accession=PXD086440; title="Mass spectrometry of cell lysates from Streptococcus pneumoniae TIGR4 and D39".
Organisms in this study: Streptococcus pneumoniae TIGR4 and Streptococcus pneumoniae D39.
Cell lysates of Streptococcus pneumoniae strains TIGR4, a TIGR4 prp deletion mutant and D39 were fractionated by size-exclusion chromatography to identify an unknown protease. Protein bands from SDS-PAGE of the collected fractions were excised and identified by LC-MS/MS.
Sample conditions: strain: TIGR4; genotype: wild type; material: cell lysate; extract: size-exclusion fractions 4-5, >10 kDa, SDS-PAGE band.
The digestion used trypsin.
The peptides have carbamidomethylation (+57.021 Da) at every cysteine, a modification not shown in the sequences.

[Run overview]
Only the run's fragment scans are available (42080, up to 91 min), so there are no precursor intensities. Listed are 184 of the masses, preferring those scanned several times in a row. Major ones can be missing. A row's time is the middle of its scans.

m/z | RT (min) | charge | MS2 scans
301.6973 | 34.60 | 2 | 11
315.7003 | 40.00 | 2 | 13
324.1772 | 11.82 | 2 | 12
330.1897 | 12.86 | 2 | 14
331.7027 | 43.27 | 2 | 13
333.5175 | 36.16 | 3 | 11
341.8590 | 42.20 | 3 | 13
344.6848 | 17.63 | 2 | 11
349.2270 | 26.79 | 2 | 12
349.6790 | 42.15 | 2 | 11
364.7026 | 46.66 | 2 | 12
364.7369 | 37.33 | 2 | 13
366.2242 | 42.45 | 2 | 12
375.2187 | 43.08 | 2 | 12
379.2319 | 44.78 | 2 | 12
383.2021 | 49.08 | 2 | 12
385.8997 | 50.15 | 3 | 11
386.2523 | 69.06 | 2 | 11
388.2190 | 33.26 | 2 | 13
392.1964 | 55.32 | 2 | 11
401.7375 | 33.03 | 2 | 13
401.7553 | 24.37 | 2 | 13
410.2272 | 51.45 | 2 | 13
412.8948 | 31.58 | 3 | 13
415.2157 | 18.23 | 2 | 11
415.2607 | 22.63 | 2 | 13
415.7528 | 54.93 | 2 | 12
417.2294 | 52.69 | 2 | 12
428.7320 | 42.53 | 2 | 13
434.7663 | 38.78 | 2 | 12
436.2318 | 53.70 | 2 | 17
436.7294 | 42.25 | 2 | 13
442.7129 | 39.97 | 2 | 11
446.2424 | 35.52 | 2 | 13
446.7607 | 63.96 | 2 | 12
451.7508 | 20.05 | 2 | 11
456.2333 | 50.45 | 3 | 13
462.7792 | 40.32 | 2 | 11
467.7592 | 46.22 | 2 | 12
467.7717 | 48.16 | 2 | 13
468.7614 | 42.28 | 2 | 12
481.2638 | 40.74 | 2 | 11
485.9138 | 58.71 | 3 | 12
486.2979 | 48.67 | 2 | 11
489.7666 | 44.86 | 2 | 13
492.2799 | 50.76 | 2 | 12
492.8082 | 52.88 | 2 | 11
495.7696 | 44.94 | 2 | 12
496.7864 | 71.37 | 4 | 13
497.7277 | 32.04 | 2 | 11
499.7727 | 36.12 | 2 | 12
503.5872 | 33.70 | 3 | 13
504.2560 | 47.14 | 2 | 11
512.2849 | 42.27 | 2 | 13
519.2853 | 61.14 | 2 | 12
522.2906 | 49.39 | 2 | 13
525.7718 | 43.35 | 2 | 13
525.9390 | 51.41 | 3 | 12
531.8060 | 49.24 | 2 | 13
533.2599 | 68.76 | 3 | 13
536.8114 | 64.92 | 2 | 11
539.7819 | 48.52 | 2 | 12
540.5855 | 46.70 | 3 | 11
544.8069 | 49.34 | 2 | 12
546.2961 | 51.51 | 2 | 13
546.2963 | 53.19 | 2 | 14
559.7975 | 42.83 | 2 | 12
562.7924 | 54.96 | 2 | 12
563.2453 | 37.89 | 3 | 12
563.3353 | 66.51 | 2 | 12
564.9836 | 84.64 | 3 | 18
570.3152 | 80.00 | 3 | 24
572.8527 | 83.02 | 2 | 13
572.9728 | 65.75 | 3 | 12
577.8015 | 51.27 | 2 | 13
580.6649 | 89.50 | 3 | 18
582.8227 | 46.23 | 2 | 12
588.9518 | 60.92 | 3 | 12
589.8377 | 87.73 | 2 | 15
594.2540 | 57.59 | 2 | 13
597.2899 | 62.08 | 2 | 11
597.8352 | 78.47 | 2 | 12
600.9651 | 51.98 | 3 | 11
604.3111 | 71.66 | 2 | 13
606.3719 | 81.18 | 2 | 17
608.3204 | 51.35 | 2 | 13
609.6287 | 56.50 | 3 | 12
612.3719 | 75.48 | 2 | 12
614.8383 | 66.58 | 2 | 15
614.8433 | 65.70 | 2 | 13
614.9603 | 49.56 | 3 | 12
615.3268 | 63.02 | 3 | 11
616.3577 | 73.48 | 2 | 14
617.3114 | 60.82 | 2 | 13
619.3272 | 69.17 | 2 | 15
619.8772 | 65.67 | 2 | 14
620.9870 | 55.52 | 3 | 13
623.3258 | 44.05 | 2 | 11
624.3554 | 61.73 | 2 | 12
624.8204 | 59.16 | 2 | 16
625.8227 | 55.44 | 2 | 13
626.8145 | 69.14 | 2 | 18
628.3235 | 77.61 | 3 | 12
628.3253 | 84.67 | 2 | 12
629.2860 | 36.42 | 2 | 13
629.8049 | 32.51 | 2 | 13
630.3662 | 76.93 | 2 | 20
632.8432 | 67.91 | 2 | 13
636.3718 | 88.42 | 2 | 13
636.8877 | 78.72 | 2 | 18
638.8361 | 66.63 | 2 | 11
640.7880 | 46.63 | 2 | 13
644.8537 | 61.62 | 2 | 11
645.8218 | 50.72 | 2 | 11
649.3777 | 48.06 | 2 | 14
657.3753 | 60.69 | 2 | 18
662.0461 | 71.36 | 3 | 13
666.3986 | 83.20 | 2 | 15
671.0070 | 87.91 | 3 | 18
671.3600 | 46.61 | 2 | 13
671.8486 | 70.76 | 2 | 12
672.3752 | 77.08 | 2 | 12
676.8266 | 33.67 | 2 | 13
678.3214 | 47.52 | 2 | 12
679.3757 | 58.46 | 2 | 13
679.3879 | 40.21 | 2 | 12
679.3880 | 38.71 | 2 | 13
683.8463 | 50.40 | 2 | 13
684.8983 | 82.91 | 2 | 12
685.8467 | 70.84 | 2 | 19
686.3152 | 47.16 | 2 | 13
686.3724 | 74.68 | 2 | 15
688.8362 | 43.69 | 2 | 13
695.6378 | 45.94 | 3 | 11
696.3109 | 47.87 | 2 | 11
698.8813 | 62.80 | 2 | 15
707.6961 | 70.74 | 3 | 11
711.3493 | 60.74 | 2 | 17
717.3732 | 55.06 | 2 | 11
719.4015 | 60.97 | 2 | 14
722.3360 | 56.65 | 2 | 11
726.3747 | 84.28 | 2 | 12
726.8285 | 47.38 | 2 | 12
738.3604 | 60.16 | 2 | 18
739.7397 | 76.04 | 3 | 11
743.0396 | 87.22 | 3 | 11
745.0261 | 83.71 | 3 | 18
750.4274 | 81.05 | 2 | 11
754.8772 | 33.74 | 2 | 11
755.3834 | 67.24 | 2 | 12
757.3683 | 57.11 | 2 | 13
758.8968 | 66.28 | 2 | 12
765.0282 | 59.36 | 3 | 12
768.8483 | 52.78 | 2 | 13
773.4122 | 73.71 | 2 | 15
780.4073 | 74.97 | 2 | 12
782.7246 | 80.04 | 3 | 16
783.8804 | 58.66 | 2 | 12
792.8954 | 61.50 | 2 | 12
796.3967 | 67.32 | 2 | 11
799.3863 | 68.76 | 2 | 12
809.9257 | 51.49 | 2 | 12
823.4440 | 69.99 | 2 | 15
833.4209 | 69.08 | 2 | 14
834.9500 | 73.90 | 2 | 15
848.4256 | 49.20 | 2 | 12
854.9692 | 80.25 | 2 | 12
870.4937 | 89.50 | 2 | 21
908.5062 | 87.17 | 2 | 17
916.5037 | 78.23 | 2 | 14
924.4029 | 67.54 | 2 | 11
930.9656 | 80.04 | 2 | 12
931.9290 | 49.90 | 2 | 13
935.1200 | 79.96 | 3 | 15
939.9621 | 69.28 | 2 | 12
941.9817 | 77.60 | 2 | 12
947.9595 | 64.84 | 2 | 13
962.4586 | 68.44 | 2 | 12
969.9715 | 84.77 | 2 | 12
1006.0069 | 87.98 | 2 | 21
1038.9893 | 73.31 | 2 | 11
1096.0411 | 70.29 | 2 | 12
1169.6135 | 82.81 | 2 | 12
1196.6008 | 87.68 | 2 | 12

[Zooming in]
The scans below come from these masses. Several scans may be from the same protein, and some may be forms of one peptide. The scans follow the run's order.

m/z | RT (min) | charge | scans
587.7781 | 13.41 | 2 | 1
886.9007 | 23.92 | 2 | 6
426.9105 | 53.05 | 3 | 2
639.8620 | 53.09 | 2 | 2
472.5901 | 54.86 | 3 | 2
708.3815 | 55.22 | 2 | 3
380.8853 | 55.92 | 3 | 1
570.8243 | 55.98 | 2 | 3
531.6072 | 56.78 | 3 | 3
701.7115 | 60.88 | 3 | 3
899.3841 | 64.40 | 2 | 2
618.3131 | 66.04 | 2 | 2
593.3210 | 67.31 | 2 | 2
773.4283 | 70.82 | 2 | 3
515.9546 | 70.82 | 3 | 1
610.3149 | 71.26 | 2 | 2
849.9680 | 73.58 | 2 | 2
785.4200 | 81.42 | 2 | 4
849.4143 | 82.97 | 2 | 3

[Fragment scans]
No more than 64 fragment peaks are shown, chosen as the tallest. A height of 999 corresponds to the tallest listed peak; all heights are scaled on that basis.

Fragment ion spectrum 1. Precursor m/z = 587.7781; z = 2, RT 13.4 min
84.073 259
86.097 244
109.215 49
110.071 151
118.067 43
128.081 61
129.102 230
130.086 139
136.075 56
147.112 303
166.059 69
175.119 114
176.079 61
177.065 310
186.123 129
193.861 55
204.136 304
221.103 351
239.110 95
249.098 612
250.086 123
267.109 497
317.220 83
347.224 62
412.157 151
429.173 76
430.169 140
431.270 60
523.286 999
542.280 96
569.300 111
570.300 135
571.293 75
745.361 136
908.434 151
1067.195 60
Labelled peaks: 147.11 = y1 +K | 204.14 = y2 +G | 317.22 = y3 +I | 908.43 = y8 | 267.11 = b2 +EH | 430.17 = b3 +Y | 129.10 = y1-H2O | 130.09 = y1-NH3 | 186.12 = y2-H2O | 249.10 = b2-H2O | 412.16 = b3-H2O | 239.11 = a2 | 429.17 = int(ADQN) | 86.10 = Imm-L/I | 110.07 = Imm-H | 136.08 = Imm-Y
Interpretation: EHYADQNIGK, very strong, 99%
From: Arginine--tRNA ligase (argS, Q04I94)

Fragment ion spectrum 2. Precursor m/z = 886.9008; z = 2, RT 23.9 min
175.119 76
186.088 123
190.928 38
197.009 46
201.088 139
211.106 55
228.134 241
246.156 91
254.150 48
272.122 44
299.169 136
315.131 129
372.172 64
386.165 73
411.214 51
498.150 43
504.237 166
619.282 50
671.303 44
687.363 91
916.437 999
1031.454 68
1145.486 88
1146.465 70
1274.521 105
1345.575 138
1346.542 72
Labelled peaks: 175.12 = y1 +R | 246.16 = y2 +A | 504.24 = y4 +EE | 916.44 = y8 | 1031.45 = y9 +D | 1145.49 = y10 +N | 1274.52 = y11 +E | 1345.58 = y12 +A | 228.13 = b2 +IN | 299.17 = b3 +A | 211.11 = b2-NH3 | 272.12 = int(AEA) | 386.17 = int(NAEA)
Interpretation: INAEAENDPSLDEEAR, very strong, 99%
From: Arginine--tRNA ligase (argS, Q04I94)

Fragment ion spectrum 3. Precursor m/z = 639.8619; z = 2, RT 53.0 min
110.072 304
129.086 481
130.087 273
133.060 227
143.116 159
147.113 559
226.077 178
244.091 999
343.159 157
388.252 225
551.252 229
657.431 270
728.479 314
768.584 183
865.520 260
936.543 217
Labelled peaks: 147.11 = y1 +K | 388.25 = y4 +GAI | 657.43 = y7 +VGI | 865.52 = y9 +HA | 936.54 = y10 +A | 244.09 = b2 +DQ | 343.16 = b3 +V | 551.25 = b5 +AH | 130.09 = y1-NH3 | 226.08 = b2-H2O | 110.07 = Imm-H
Interpretation: DQVAHAVGIGAIK, very strong, 99%
From: a variant or close relative of Arginine--tRNA ligase (argS, Q04I94)

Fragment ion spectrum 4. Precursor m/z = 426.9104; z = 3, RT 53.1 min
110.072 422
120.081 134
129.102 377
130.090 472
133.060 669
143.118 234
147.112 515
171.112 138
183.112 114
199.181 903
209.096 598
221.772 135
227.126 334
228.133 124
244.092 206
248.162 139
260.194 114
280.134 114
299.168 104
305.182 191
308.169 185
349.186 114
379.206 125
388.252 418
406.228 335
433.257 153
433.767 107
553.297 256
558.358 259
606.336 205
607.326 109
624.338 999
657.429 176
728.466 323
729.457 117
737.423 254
The same neutral mass as scan 3, at another charge and at about the same time. The peaks in common include scan 3's b2, y1, y4 and y7.
Labelled peaks: 147.11 = y1 +K | 260.19 = y2 +I | 388.25 = y4 +GA | 558.36 = y6 +GI | 657.43 = y7 +V | 728.47 = y8 +A | 433.26 = y9^2 +H | 244.09 = b2 +DQ | 129.10 = y1-H2O | 228.13 = int(AVG) | 299.17 = int(QVA) | 308.17 = int(VAH) | 379.21 = int(VAHA) | 110.07 = Imm-H
Interpretation: DQVAHAVGIGAIK, very strong, 99%
From: a variant or close relative of Arginine--tRNA ligase (argS, Q04I94)

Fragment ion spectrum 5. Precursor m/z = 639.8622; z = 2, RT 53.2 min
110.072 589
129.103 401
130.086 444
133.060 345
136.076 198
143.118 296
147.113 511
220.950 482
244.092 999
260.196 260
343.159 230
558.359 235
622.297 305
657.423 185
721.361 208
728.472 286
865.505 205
The same neutral mass as scan 4, at another charge and at about the same time. Shared peaks include that scan's b2, y1, y2, y6, y7 and y8.
Labelled peaks: 147.11 = y1 +K | 260.20 = y2 +I | 558.36 = y6 | 657.42 = y7 +V | 728.47 = y8 +A | 244.09 = b2 +DQ | 343.16 = b3 +V | 622.30 = b6 +AHA | 721.36 = b7 +V | 129.10 = y1-H2O | 130.09 = y1-NH3 | 110.07 = Imm-H
Interpretation: DQVAHAVGIGAIK, very strong, 99%
From: a variant or close relative of Arginine--tRNA ligase (argS, Q04I94)

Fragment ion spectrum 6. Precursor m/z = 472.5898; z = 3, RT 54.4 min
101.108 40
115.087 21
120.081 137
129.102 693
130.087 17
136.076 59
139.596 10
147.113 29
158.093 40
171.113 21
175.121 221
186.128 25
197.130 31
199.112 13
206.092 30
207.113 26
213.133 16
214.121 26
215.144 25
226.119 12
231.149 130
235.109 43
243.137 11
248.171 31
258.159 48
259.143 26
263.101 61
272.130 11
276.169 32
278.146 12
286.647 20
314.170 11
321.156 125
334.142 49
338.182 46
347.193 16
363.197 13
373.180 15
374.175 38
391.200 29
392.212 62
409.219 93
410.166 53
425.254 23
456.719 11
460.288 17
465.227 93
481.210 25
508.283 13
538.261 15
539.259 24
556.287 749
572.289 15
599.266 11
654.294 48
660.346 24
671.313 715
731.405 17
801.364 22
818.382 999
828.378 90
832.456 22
Labelled peaks: 147.11 = y1 +K | 347.19 = y3 +AE | 660.35 = y6 +AEL | 731.41 = y7 +A | 425.25 = b4 | 213.13 = b4^2 | 572.29 = b5 +M(+15.99) | 286.65 = b5^2 | 129.10 = y1-H2O | 130.09 = y1-NH3 | 101.11 = a1
Interpretation: KAPQM(+15.99)IAAELAEK, strong, 90%
From: Arginine--tRNA ligase (argS, Q04I94)

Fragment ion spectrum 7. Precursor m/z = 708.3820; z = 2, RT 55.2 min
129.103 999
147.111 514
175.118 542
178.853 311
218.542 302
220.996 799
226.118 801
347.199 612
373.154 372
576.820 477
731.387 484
Labelled peaks: 147.11 = y1 +K | 347.20 = y3 +AE | 731.39 = y7 | 129.10 = y1-H2O | 373.15 = int(PQM(+15.99))
Interpretation: KAPQM(+15.99)IAAELAEK, strong, 90%
From: Arginine--tRNA ligase (argS, Q04I94)

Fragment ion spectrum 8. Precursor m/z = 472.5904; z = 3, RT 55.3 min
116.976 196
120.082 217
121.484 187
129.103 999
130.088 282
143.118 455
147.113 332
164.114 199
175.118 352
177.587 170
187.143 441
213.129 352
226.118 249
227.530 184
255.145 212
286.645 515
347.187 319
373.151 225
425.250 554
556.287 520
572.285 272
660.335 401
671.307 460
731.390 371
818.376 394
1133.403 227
The same precursor as scan 6. The peaks in common include scan 6's b4, b4^2, b5, b5^2, y1, y3 and y7.
Labelled peaks: 147.11 = y1 +K | 347.19 = y3 +AE | 731.39 = y7 | 425.25 = b4 | 213.13 = b4^2 | 572.29 = b5 +M(+15.99) | 286.65 = b5^2 | 129.10 = y1-H2O | 130.09 = y1-NH3 | 373.15 = int(PQM(+15.99))
Interpretation: KAPQM(+15.99)IAAELAEK, strong, 90%
From: Arginine--tRNA ligase (argS, Q04I94)

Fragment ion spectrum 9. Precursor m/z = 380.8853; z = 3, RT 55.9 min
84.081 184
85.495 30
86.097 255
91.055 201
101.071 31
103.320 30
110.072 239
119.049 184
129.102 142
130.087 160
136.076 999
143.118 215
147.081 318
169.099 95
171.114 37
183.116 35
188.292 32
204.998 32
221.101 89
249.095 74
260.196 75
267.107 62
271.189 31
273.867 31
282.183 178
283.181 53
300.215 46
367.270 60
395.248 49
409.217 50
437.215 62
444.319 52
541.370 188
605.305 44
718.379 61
Labelled peaks: 260.20 = y2 +IK | 444.32 = y4 +AL | 541.37 = y5 +P | 271.19 = y5^2 | 129.10 = y1-H2O | 130.09 = y1-NH3 | 143.12 = int(GI-CO) | 169.10 = int(PA) | 171.11 = int(GI) | 267.11 = int(EH) | 282.18 = int(PAL) | 437.22 = int(GIEH) | 84.08 = Imm-K-NH3 | 86.10 = Imm-L/I | 110.07 = Imm-H | 136.08 = Imm-Y
Interpretation: YGIEHPALIK, strong, 90%
From: Arginine--tRNA ligase (argS, Q04I94)

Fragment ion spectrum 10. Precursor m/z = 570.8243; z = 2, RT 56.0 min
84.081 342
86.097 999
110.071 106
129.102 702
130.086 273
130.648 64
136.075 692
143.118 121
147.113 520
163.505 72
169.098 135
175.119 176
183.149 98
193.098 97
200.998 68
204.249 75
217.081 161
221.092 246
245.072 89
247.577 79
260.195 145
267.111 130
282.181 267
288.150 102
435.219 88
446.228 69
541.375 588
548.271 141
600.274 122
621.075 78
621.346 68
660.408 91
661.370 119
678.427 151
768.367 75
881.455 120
Labelled peaks: 147.11 = y1 +K | 260.20 = y2 +I | 541.38 = y5 +PAL | 678.43 = y6 +H | 221.09 = b2 +YG | 600.27 = b5 +IEH | 768.37 = b7 +PA | 881.46 = b8 +L | 129.10 = y1-H2O | 130.09 = y1-NH3 | 193.10 = a2 | 169.10 = int(PA) | 267.11 = int(EH) | 282.18 = int(PAL) | 84.08 = Imm-K-NH3 | 86.10 = Imm-L/I | 110.07 = Imm-H | 136.08 = Imm-Y
Interpretation: YGIEHPALIK, very strong, 99%
From: Arginine--tRNA ligase (argS, Q04I94)

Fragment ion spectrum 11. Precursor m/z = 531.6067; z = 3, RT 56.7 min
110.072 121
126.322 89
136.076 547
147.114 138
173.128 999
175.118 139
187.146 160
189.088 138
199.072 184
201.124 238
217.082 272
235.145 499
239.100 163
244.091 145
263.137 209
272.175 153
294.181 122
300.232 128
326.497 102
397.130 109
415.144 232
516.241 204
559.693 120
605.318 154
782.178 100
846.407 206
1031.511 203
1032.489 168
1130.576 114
Labelled peaks: 147.11 = y1 +K | 294.18 = y2 +F | 846.41 = y7 | 1031.51 = y9 +GQ | 516.24 = y9^2 | 1130.58 = y10 +V | 201.12 = b2 +SI | 173.13 = a2 | 235.15 = int(YV-CO) | 263.14 = int(YV) | 110.07 = Imm-H | 136.08 = Imm-Y
Interpretation: SIYVVGQEQSAHFK, strong, 90%
From: Arginine--tRNA ligase (argS, Q04I94)

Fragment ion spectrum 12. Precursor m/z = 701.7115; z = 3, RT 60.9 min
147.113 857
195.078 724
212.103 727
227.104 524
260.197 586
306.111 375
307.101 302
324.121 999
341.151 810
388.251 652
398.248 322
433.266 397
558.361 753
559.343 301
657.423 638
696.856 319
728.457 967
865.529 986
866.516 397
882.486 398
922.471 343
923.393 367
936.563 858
Against scan 5, the neutral mass is about 824.40 Da heavier. Recurring here: scan 5's y1, y2, y6, y7 and y8.
Labelled peaks: 147.11 = y1 +K | 260.20 = y2 +I | 388.25 = y4 +GA | 558.36 = y6 +GI | 657.42 = y7 +V | 728.46 = y8 +A | 865.53 = y9 +H | 433.27 = y9^2 | 936.56 = y10 +A | 212.10 = b2 +NP | 341.15 = b3 +E | 922.47 = b18^2 | 195.08 = b2-NH3 | 324.12 = b3-NH3 | 227.10 = int(PE)
Interpretation: NPELENKDQVAHAVGIGAIK, very strong, 99%
From: a variant or close relative of Arginine--tRNA ligase (argS, Q04I94)

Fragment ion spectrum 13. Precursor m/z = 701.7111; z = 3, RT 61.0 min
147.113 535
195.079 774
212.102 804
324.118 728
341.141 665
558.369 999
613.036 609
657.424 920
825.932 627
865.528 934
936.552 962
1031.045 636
Same precursor as scan 12 and at about the same time. Shared peaks include scan 12's b2, y1, y6, y7, y9 and y10.
Labelled peaks: 147.11 = y1 +K | 558.37 = y6 | 657.42 = y7 +V | 865.53 = y9 +HA | 936.55 = y10 +A | 212.10 = b2 +NP | 341.14 = b3 +E | 195.08 = b2-NH3 | 324.12 = b3-NH3
Interpretation: NPELENKDQVAHAVGIGAIK, strong, 90%
From: a variant or close relative of Arginine--tRNA ligase (argS, Q04I94)

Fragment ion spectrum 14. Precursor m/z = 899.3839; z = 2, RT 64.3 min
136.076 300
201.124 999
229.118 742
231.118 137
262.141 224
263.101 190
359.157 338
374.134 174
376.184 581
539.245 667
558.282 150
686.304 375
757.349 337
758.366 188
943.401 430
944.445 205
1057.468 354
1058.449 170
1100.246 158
Labelled peaks: 262.14 = y2 +DK | 539.25 = y4 +YN | 686.30 = y5 +F | 757.35 = y6 +A | 943.40 = y8 +GE | 1057.47 = y9 +N | 229.12 = b2 +VE | 376.18 = b3 +F | 359.16 = y3-NH3 | 201.12 = a2 | 263.10 = int(FD) | 136.08 = Imm-Y
Interpretation: VEFDSYNGEAFYNDK, very strong, 99%
From: Arginine--tRNA ligase (argS, Q04I94)

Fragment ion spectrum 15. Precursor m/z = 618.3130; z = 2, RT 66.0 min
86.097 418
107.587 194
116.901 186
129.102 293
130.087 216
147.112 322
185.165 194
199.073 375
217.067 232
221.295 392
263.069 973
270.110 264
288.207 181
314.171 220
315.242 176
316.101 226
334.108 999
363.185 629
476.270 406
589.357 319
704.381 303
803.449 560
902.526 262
Labelled peaks: 147.11 = y1 +K | 363.19 = y3 +SE | 476.27 = y4 +L | 589.36 = y5 +I | 704.38 = y6 +D | 803.45 = y7 +V | 902.53 = y8 +V | 263.07 = b2 +M(+15.99)D | 334.11 = b3 +A | 129.10 = y1-H2O | 130.09 = y1-NH3 | 199.07 = b2-CH4SO | 270.11 = b3-CH4SO | 316.10 = b3-H2O | 314.17 = int(VVD) | 86.10 = Imm-L/I
Interpretation: M(+15.99)DAVVDILSEK, very strong, 99%
From: Arginine--tRNA ligase (argS, Q04I94)

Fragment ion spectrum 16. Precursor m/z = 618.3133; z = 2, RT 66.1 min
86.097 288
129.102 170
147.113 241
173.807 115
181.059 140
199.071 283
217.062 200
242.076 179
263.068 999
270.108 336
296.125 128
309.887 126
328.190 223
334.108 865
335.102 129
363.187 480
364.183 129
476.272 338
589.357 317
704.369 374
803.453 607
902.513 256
Same precursor as scan 15 and at about the same time. The peaks in common include scan 15's b3, y1, y3, y4, y5, y6, y7 and y8.
Labelled peaks: 147.11 = y1 +K | 363.19 = y3 +SE | 476.27 = y4 +L | 589.36 = y5 +I | 704.37 = y6 +D | 803.45 = y7 +V | 902.51 = y8 +V | 263.07 = b2 +M(+15.99)D | 334.11 = b3 +A | 129.10 = y1-H2O | 199.07 = b2-CH4SO | 270.11 = b3-CH4SO | 86.10 = Imm-L/I
Interpretation: M(+15.99)DAVVDILSEK, very strong, 99%
From: Arginine--tRNA ligase (argS, Q04I94)

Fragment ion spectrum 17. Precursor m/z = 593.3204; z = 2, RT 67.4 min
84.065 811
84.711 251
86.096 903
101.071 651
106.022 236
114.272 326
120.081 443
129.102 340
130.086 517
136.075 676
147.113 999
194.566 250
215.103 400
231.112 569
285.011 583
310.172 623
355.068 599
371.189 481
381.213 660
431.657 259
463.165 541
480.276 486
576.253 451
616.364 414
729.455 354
Labelled peaks: 147.11 = y1 +K | 310.17 = y2 +Y | 381.21 = y3 +A | 480.28 = y4 +V | 129.10 = y1-H2O | 130.09 = y1-NH3 | 463.17 = b4-NH3 | 576.25 = b5-NH3 | 101.07 = a1 | 86.10 = Imm-L/I | 120.08 = Imm-F | 136.08 = Imm-Y
Interpretation: QFGM(+15.99)LIVAYK, strong, 90%
From: Arginine--tRNA ligase (argS, Q04I94)

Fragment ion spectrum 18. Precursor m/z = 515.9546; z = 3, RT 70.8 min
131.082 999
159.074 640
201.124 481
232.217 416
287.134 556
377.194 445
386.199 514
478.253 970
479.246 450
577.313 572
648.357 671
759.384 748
Labelled peaks: 478.25 = y4 | 577.31 = y5 +V | 648.36 = y6 +A | 159.07 = b2 +SA | 759.38 = y7-NH3 | 131.08 = a2 | 201.12 = int(IS) | 287.13 = int(SAQ)
Interpretation: SAISAQVLQAVTTEK, strong, 90%
From: Arginine--tRNA ligase (argS, Q04I94)

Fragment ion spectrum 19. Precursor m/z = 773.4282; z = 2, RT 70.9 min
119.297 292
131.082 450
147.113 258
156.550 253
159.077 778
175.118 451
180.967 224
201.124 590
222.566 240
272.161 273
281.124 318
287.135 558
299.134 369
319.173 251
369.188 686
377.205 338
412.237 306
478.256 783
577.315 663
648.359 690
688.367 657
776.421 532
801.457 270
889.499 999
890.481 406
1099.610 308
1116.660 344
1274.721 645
Same neutral mass as scan 18, in a different charge state and at about the same time. Recurring here: that scan's b2, y4, y5 and y6.
Labelled peaks: 147.11 = y1 +K | 377.21 = y3 +TE | 478.26 = y4 +T | 577.32 = y5 +V | 648.36 = y6 +A | 776.42 = y7 +Q | 889.50 = y8 +L | 159.08 = b2 +SA | 272.16 = b3 +I | 1099.61 = y10-NH3 | 131.08 = a2 | 201.12 = int(IS) | 287.14 = int(SAQ)
Interpretation: SAISAQVLQAVTTEK, very strong, 99%
From: Arginine--tRNA ligase (argS, Q04I94)

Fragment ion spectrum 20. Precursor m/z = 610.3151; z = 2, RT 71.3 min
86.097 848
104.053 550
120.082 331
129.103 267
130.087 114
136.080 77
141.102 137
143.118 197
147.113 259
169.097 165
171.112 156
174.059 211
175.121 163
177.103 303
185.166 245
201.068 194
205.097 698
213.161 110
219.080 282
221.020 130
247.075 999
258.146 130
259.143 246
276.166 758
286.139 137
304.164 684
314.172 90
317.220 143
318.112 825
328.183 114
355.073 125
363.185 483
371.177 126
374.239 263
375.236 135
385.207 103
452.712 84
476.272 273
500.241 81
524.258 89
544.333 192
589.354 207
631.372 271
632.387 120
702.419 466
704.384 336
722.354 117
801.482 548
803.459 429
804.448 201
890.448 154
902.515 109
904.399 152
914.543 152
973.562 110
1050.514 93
Compared with scan 15, the neutral mass is about 16.00 Da lighter. The peaks in common include scan 15's y1, y3, y4, y5, y6, y7 and y8. Moved by the same mass: scan 15's b2 to 247.08, b3 to 318.11.
Labelled peaks: 147.11 = y1 +K | 363.19 = y3 +SE | 476.27 = y4 +L | 589.35 = y5 +I | 704.38 = y6 +D | 803.46 = y7 +V | 902.52 = y8 +V | 973.56 = y9 +A | 247.08 = b2 +MD | 318.11 = b3 +A | 129.10 = y1-H2O | 130.09 = y1-NH3 | 258.15 = y2-H2O | 219.08 = a2 | 286.14 = int(DAV) | 314.17 = int(VVD) | 385.21 = int(DAVV) | 86.10 = Imm-L/I | 104.05 = Imm-M
Interpretation: MDAVVDILSEK, very strong, 99%
From: Arginine--tRNA ligase (argS, Q04I94)
Likely co-fragmented peptide: FGVIVASGIGGIK, 2+, precursor 609.37. Ions: 205.10 = b2 | 304.16 = b3 | 317.22 = y3 | 374.24 = y4 | 702.42 = y8 | 801.48 = y9

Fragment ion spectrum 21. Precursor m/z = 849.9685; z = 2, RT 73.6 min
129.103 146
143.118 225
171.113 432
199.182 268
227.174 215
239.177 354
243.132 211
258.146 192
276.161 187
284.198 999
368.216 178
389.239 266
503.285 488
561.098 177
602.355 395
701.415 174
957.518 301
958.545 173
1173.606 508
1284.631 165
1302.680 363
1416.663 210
Labelled peaks: 389.24 = y3 +LEK | 503.29 = y4 +N | 602.36 = y5 +V | 701.42 = y6 +V | 957.52 = y9 +GAQ | 1173.61 = y11 +SE | 171.11 = b2 +GL | 284.20 = b3 +L | 129.10 = y1-H2O | 258.15 = y2-H2O | 1284.63 = y12-H2O | 143.12 = a2 | 199.18 = int(LL-CO) | 227.17 = int(LL) | 243.13 = int(LE)
Interpretation: GLLLESEGAQVVNLEK, very strong, 99%
From: Arginine--tRNA ligase (argS, Q04I94)

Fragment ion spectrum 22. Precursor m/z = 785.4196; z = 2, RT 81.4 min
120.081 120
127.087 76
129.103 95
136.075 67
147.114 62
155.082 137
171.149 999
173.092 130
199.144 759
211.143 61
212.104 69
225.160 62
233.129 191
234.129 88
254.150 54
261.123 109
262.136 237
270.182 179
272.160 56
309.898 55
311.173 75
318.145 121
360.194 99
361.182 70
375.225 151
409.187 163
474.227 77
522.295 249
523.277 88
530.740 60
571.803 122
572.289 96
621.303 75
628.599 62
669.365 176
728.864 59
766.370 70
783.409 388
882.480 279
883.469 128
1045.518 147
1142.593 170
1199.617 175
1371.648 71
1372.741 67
Labelled peaks: 147.11 = y1 +K | 262.14 = y2 +D | 375.23 = y3 +L | 522.30 = y4 +F | 669.37 = y5 +F | 783.41 = y6 +N | 882.48 = y7 +V | 523.28 = y8^2 +Y | 1142.59 = y9 +P | 571.80 = y9^2 | 1199.62 = y10 +G | 199.14 = b2 +VV | 270.18 = b3 +A | 129.10 = y1-H2O | 766.37 = y6-NH3 | 883.47 = b9-H2O | 171.15 = a2 | 127.09 = int(GP-CO) | 155.08 = int(GP) | 173.09 = int(AT) | 233.13 = int(PY-CO) | 254.15 = int(VAT-H2O) | 261.12 = int(PY) | 272.16 = int(VAT) | 318.15 = int(GPY) | 360.19 = int(PYV) | 409.19 = int(NFF) | 621.30 = int(PYVNF) | 120.08 = Imm-F | 136.08 = Imm-Y
Interpretation: VVATGPYVNFFLDK, very strong, 99%
From: Arginine--tRNA ligase (argS, Q04I94)

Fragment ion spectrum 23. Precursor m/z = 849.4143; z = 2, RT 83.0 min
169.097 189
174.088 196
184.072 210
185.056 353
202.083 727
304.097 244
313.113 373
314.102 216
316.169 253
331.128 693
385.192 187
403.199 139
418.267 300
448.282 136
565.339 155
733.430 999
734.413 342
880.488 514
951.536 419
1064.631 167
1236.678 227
Labelled peaks: 418.27 = y4 | 565.34 = y5 +F | 733.43 = y7 +PA | 880.49 = y8 +F | 951.54 = y9 +A | 1064.63 = y10 +I | 1236.68 = y12 +GD | 202.08 = b2 +NS | 331.13 = b3 +E | 184.07 = b2-H2O | 185.06 = b2-NH3 | 313.11 = b3-H2O | 314.10 = b3-NH3 | 174.09 = a2 | 169.10 = int(PA) | 304.10 = int(MGD) | 316.17 = int(AFP) | 403.20 = int(PAFS)
Interpretation: NSEMGDIAFPAFSLAK, very strong, 99%
From: Arginine--tRNA ligase (argS, Q04I94)

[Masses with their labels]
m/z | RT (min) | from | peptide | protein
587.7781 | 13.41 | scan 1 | EHYADQNIGK | argS
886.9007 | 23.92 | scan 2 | INAEAENDPSLDEEAR | argS
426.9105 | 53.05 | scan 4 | DQVAHAVGIGAIK | a variant or close relative of argS
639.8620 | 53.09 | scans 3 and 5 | DQVAHAVGIGAIK | a variant or close relative of argS
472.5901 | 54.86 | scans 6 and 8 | KAPQM(+15.99)IAAELAEK | argS
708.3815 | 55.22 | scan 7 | KAPQM(+15.99)IAAELAEK | argS
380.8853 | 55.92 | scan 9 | YGIEHPALIK | argS
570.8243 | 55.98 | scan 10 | YGIEHPALIK | argS
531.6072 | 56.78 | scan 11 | SIYVVGQEQSAHFK | argS
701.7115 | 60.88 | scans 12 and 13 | NPELENKDQVAHAVGIGAIK | a variant or close relative of argS
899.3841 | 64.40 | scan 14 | VEFDSYNGEAFYNDK | argS
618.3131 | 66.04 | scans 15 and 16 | M(+15.99)DAVVDILSEK | argS
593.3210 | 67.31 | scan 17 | QFGM(+15.99)LIVAYK | argS
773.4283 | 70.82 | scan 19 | SAISAQVLQAVTTEK | argS
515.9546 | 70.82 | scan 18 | SAISAQVLQAVTTEK | argS
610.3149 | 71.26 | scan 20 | MDAVVDILSEK | argS
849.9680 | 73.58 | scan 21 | GLLLESEGAQVVNLEK | argS
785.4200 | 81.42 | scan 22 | VVATGPYVNFFLDK | argS
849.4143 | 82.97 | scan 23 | NSEMGDIAFPAFSLAK | argS

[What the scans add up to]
- Scans 1, 2, 3, 4, 5, 6, 7, 8, 9, 10, 11, 12, 13, 14, 15, 16, 17, 18, 19, 20, 21, 22 and 23: 14 peptides of Arginine--tRNA ligase (argS, Q04I94) or of its close relatives.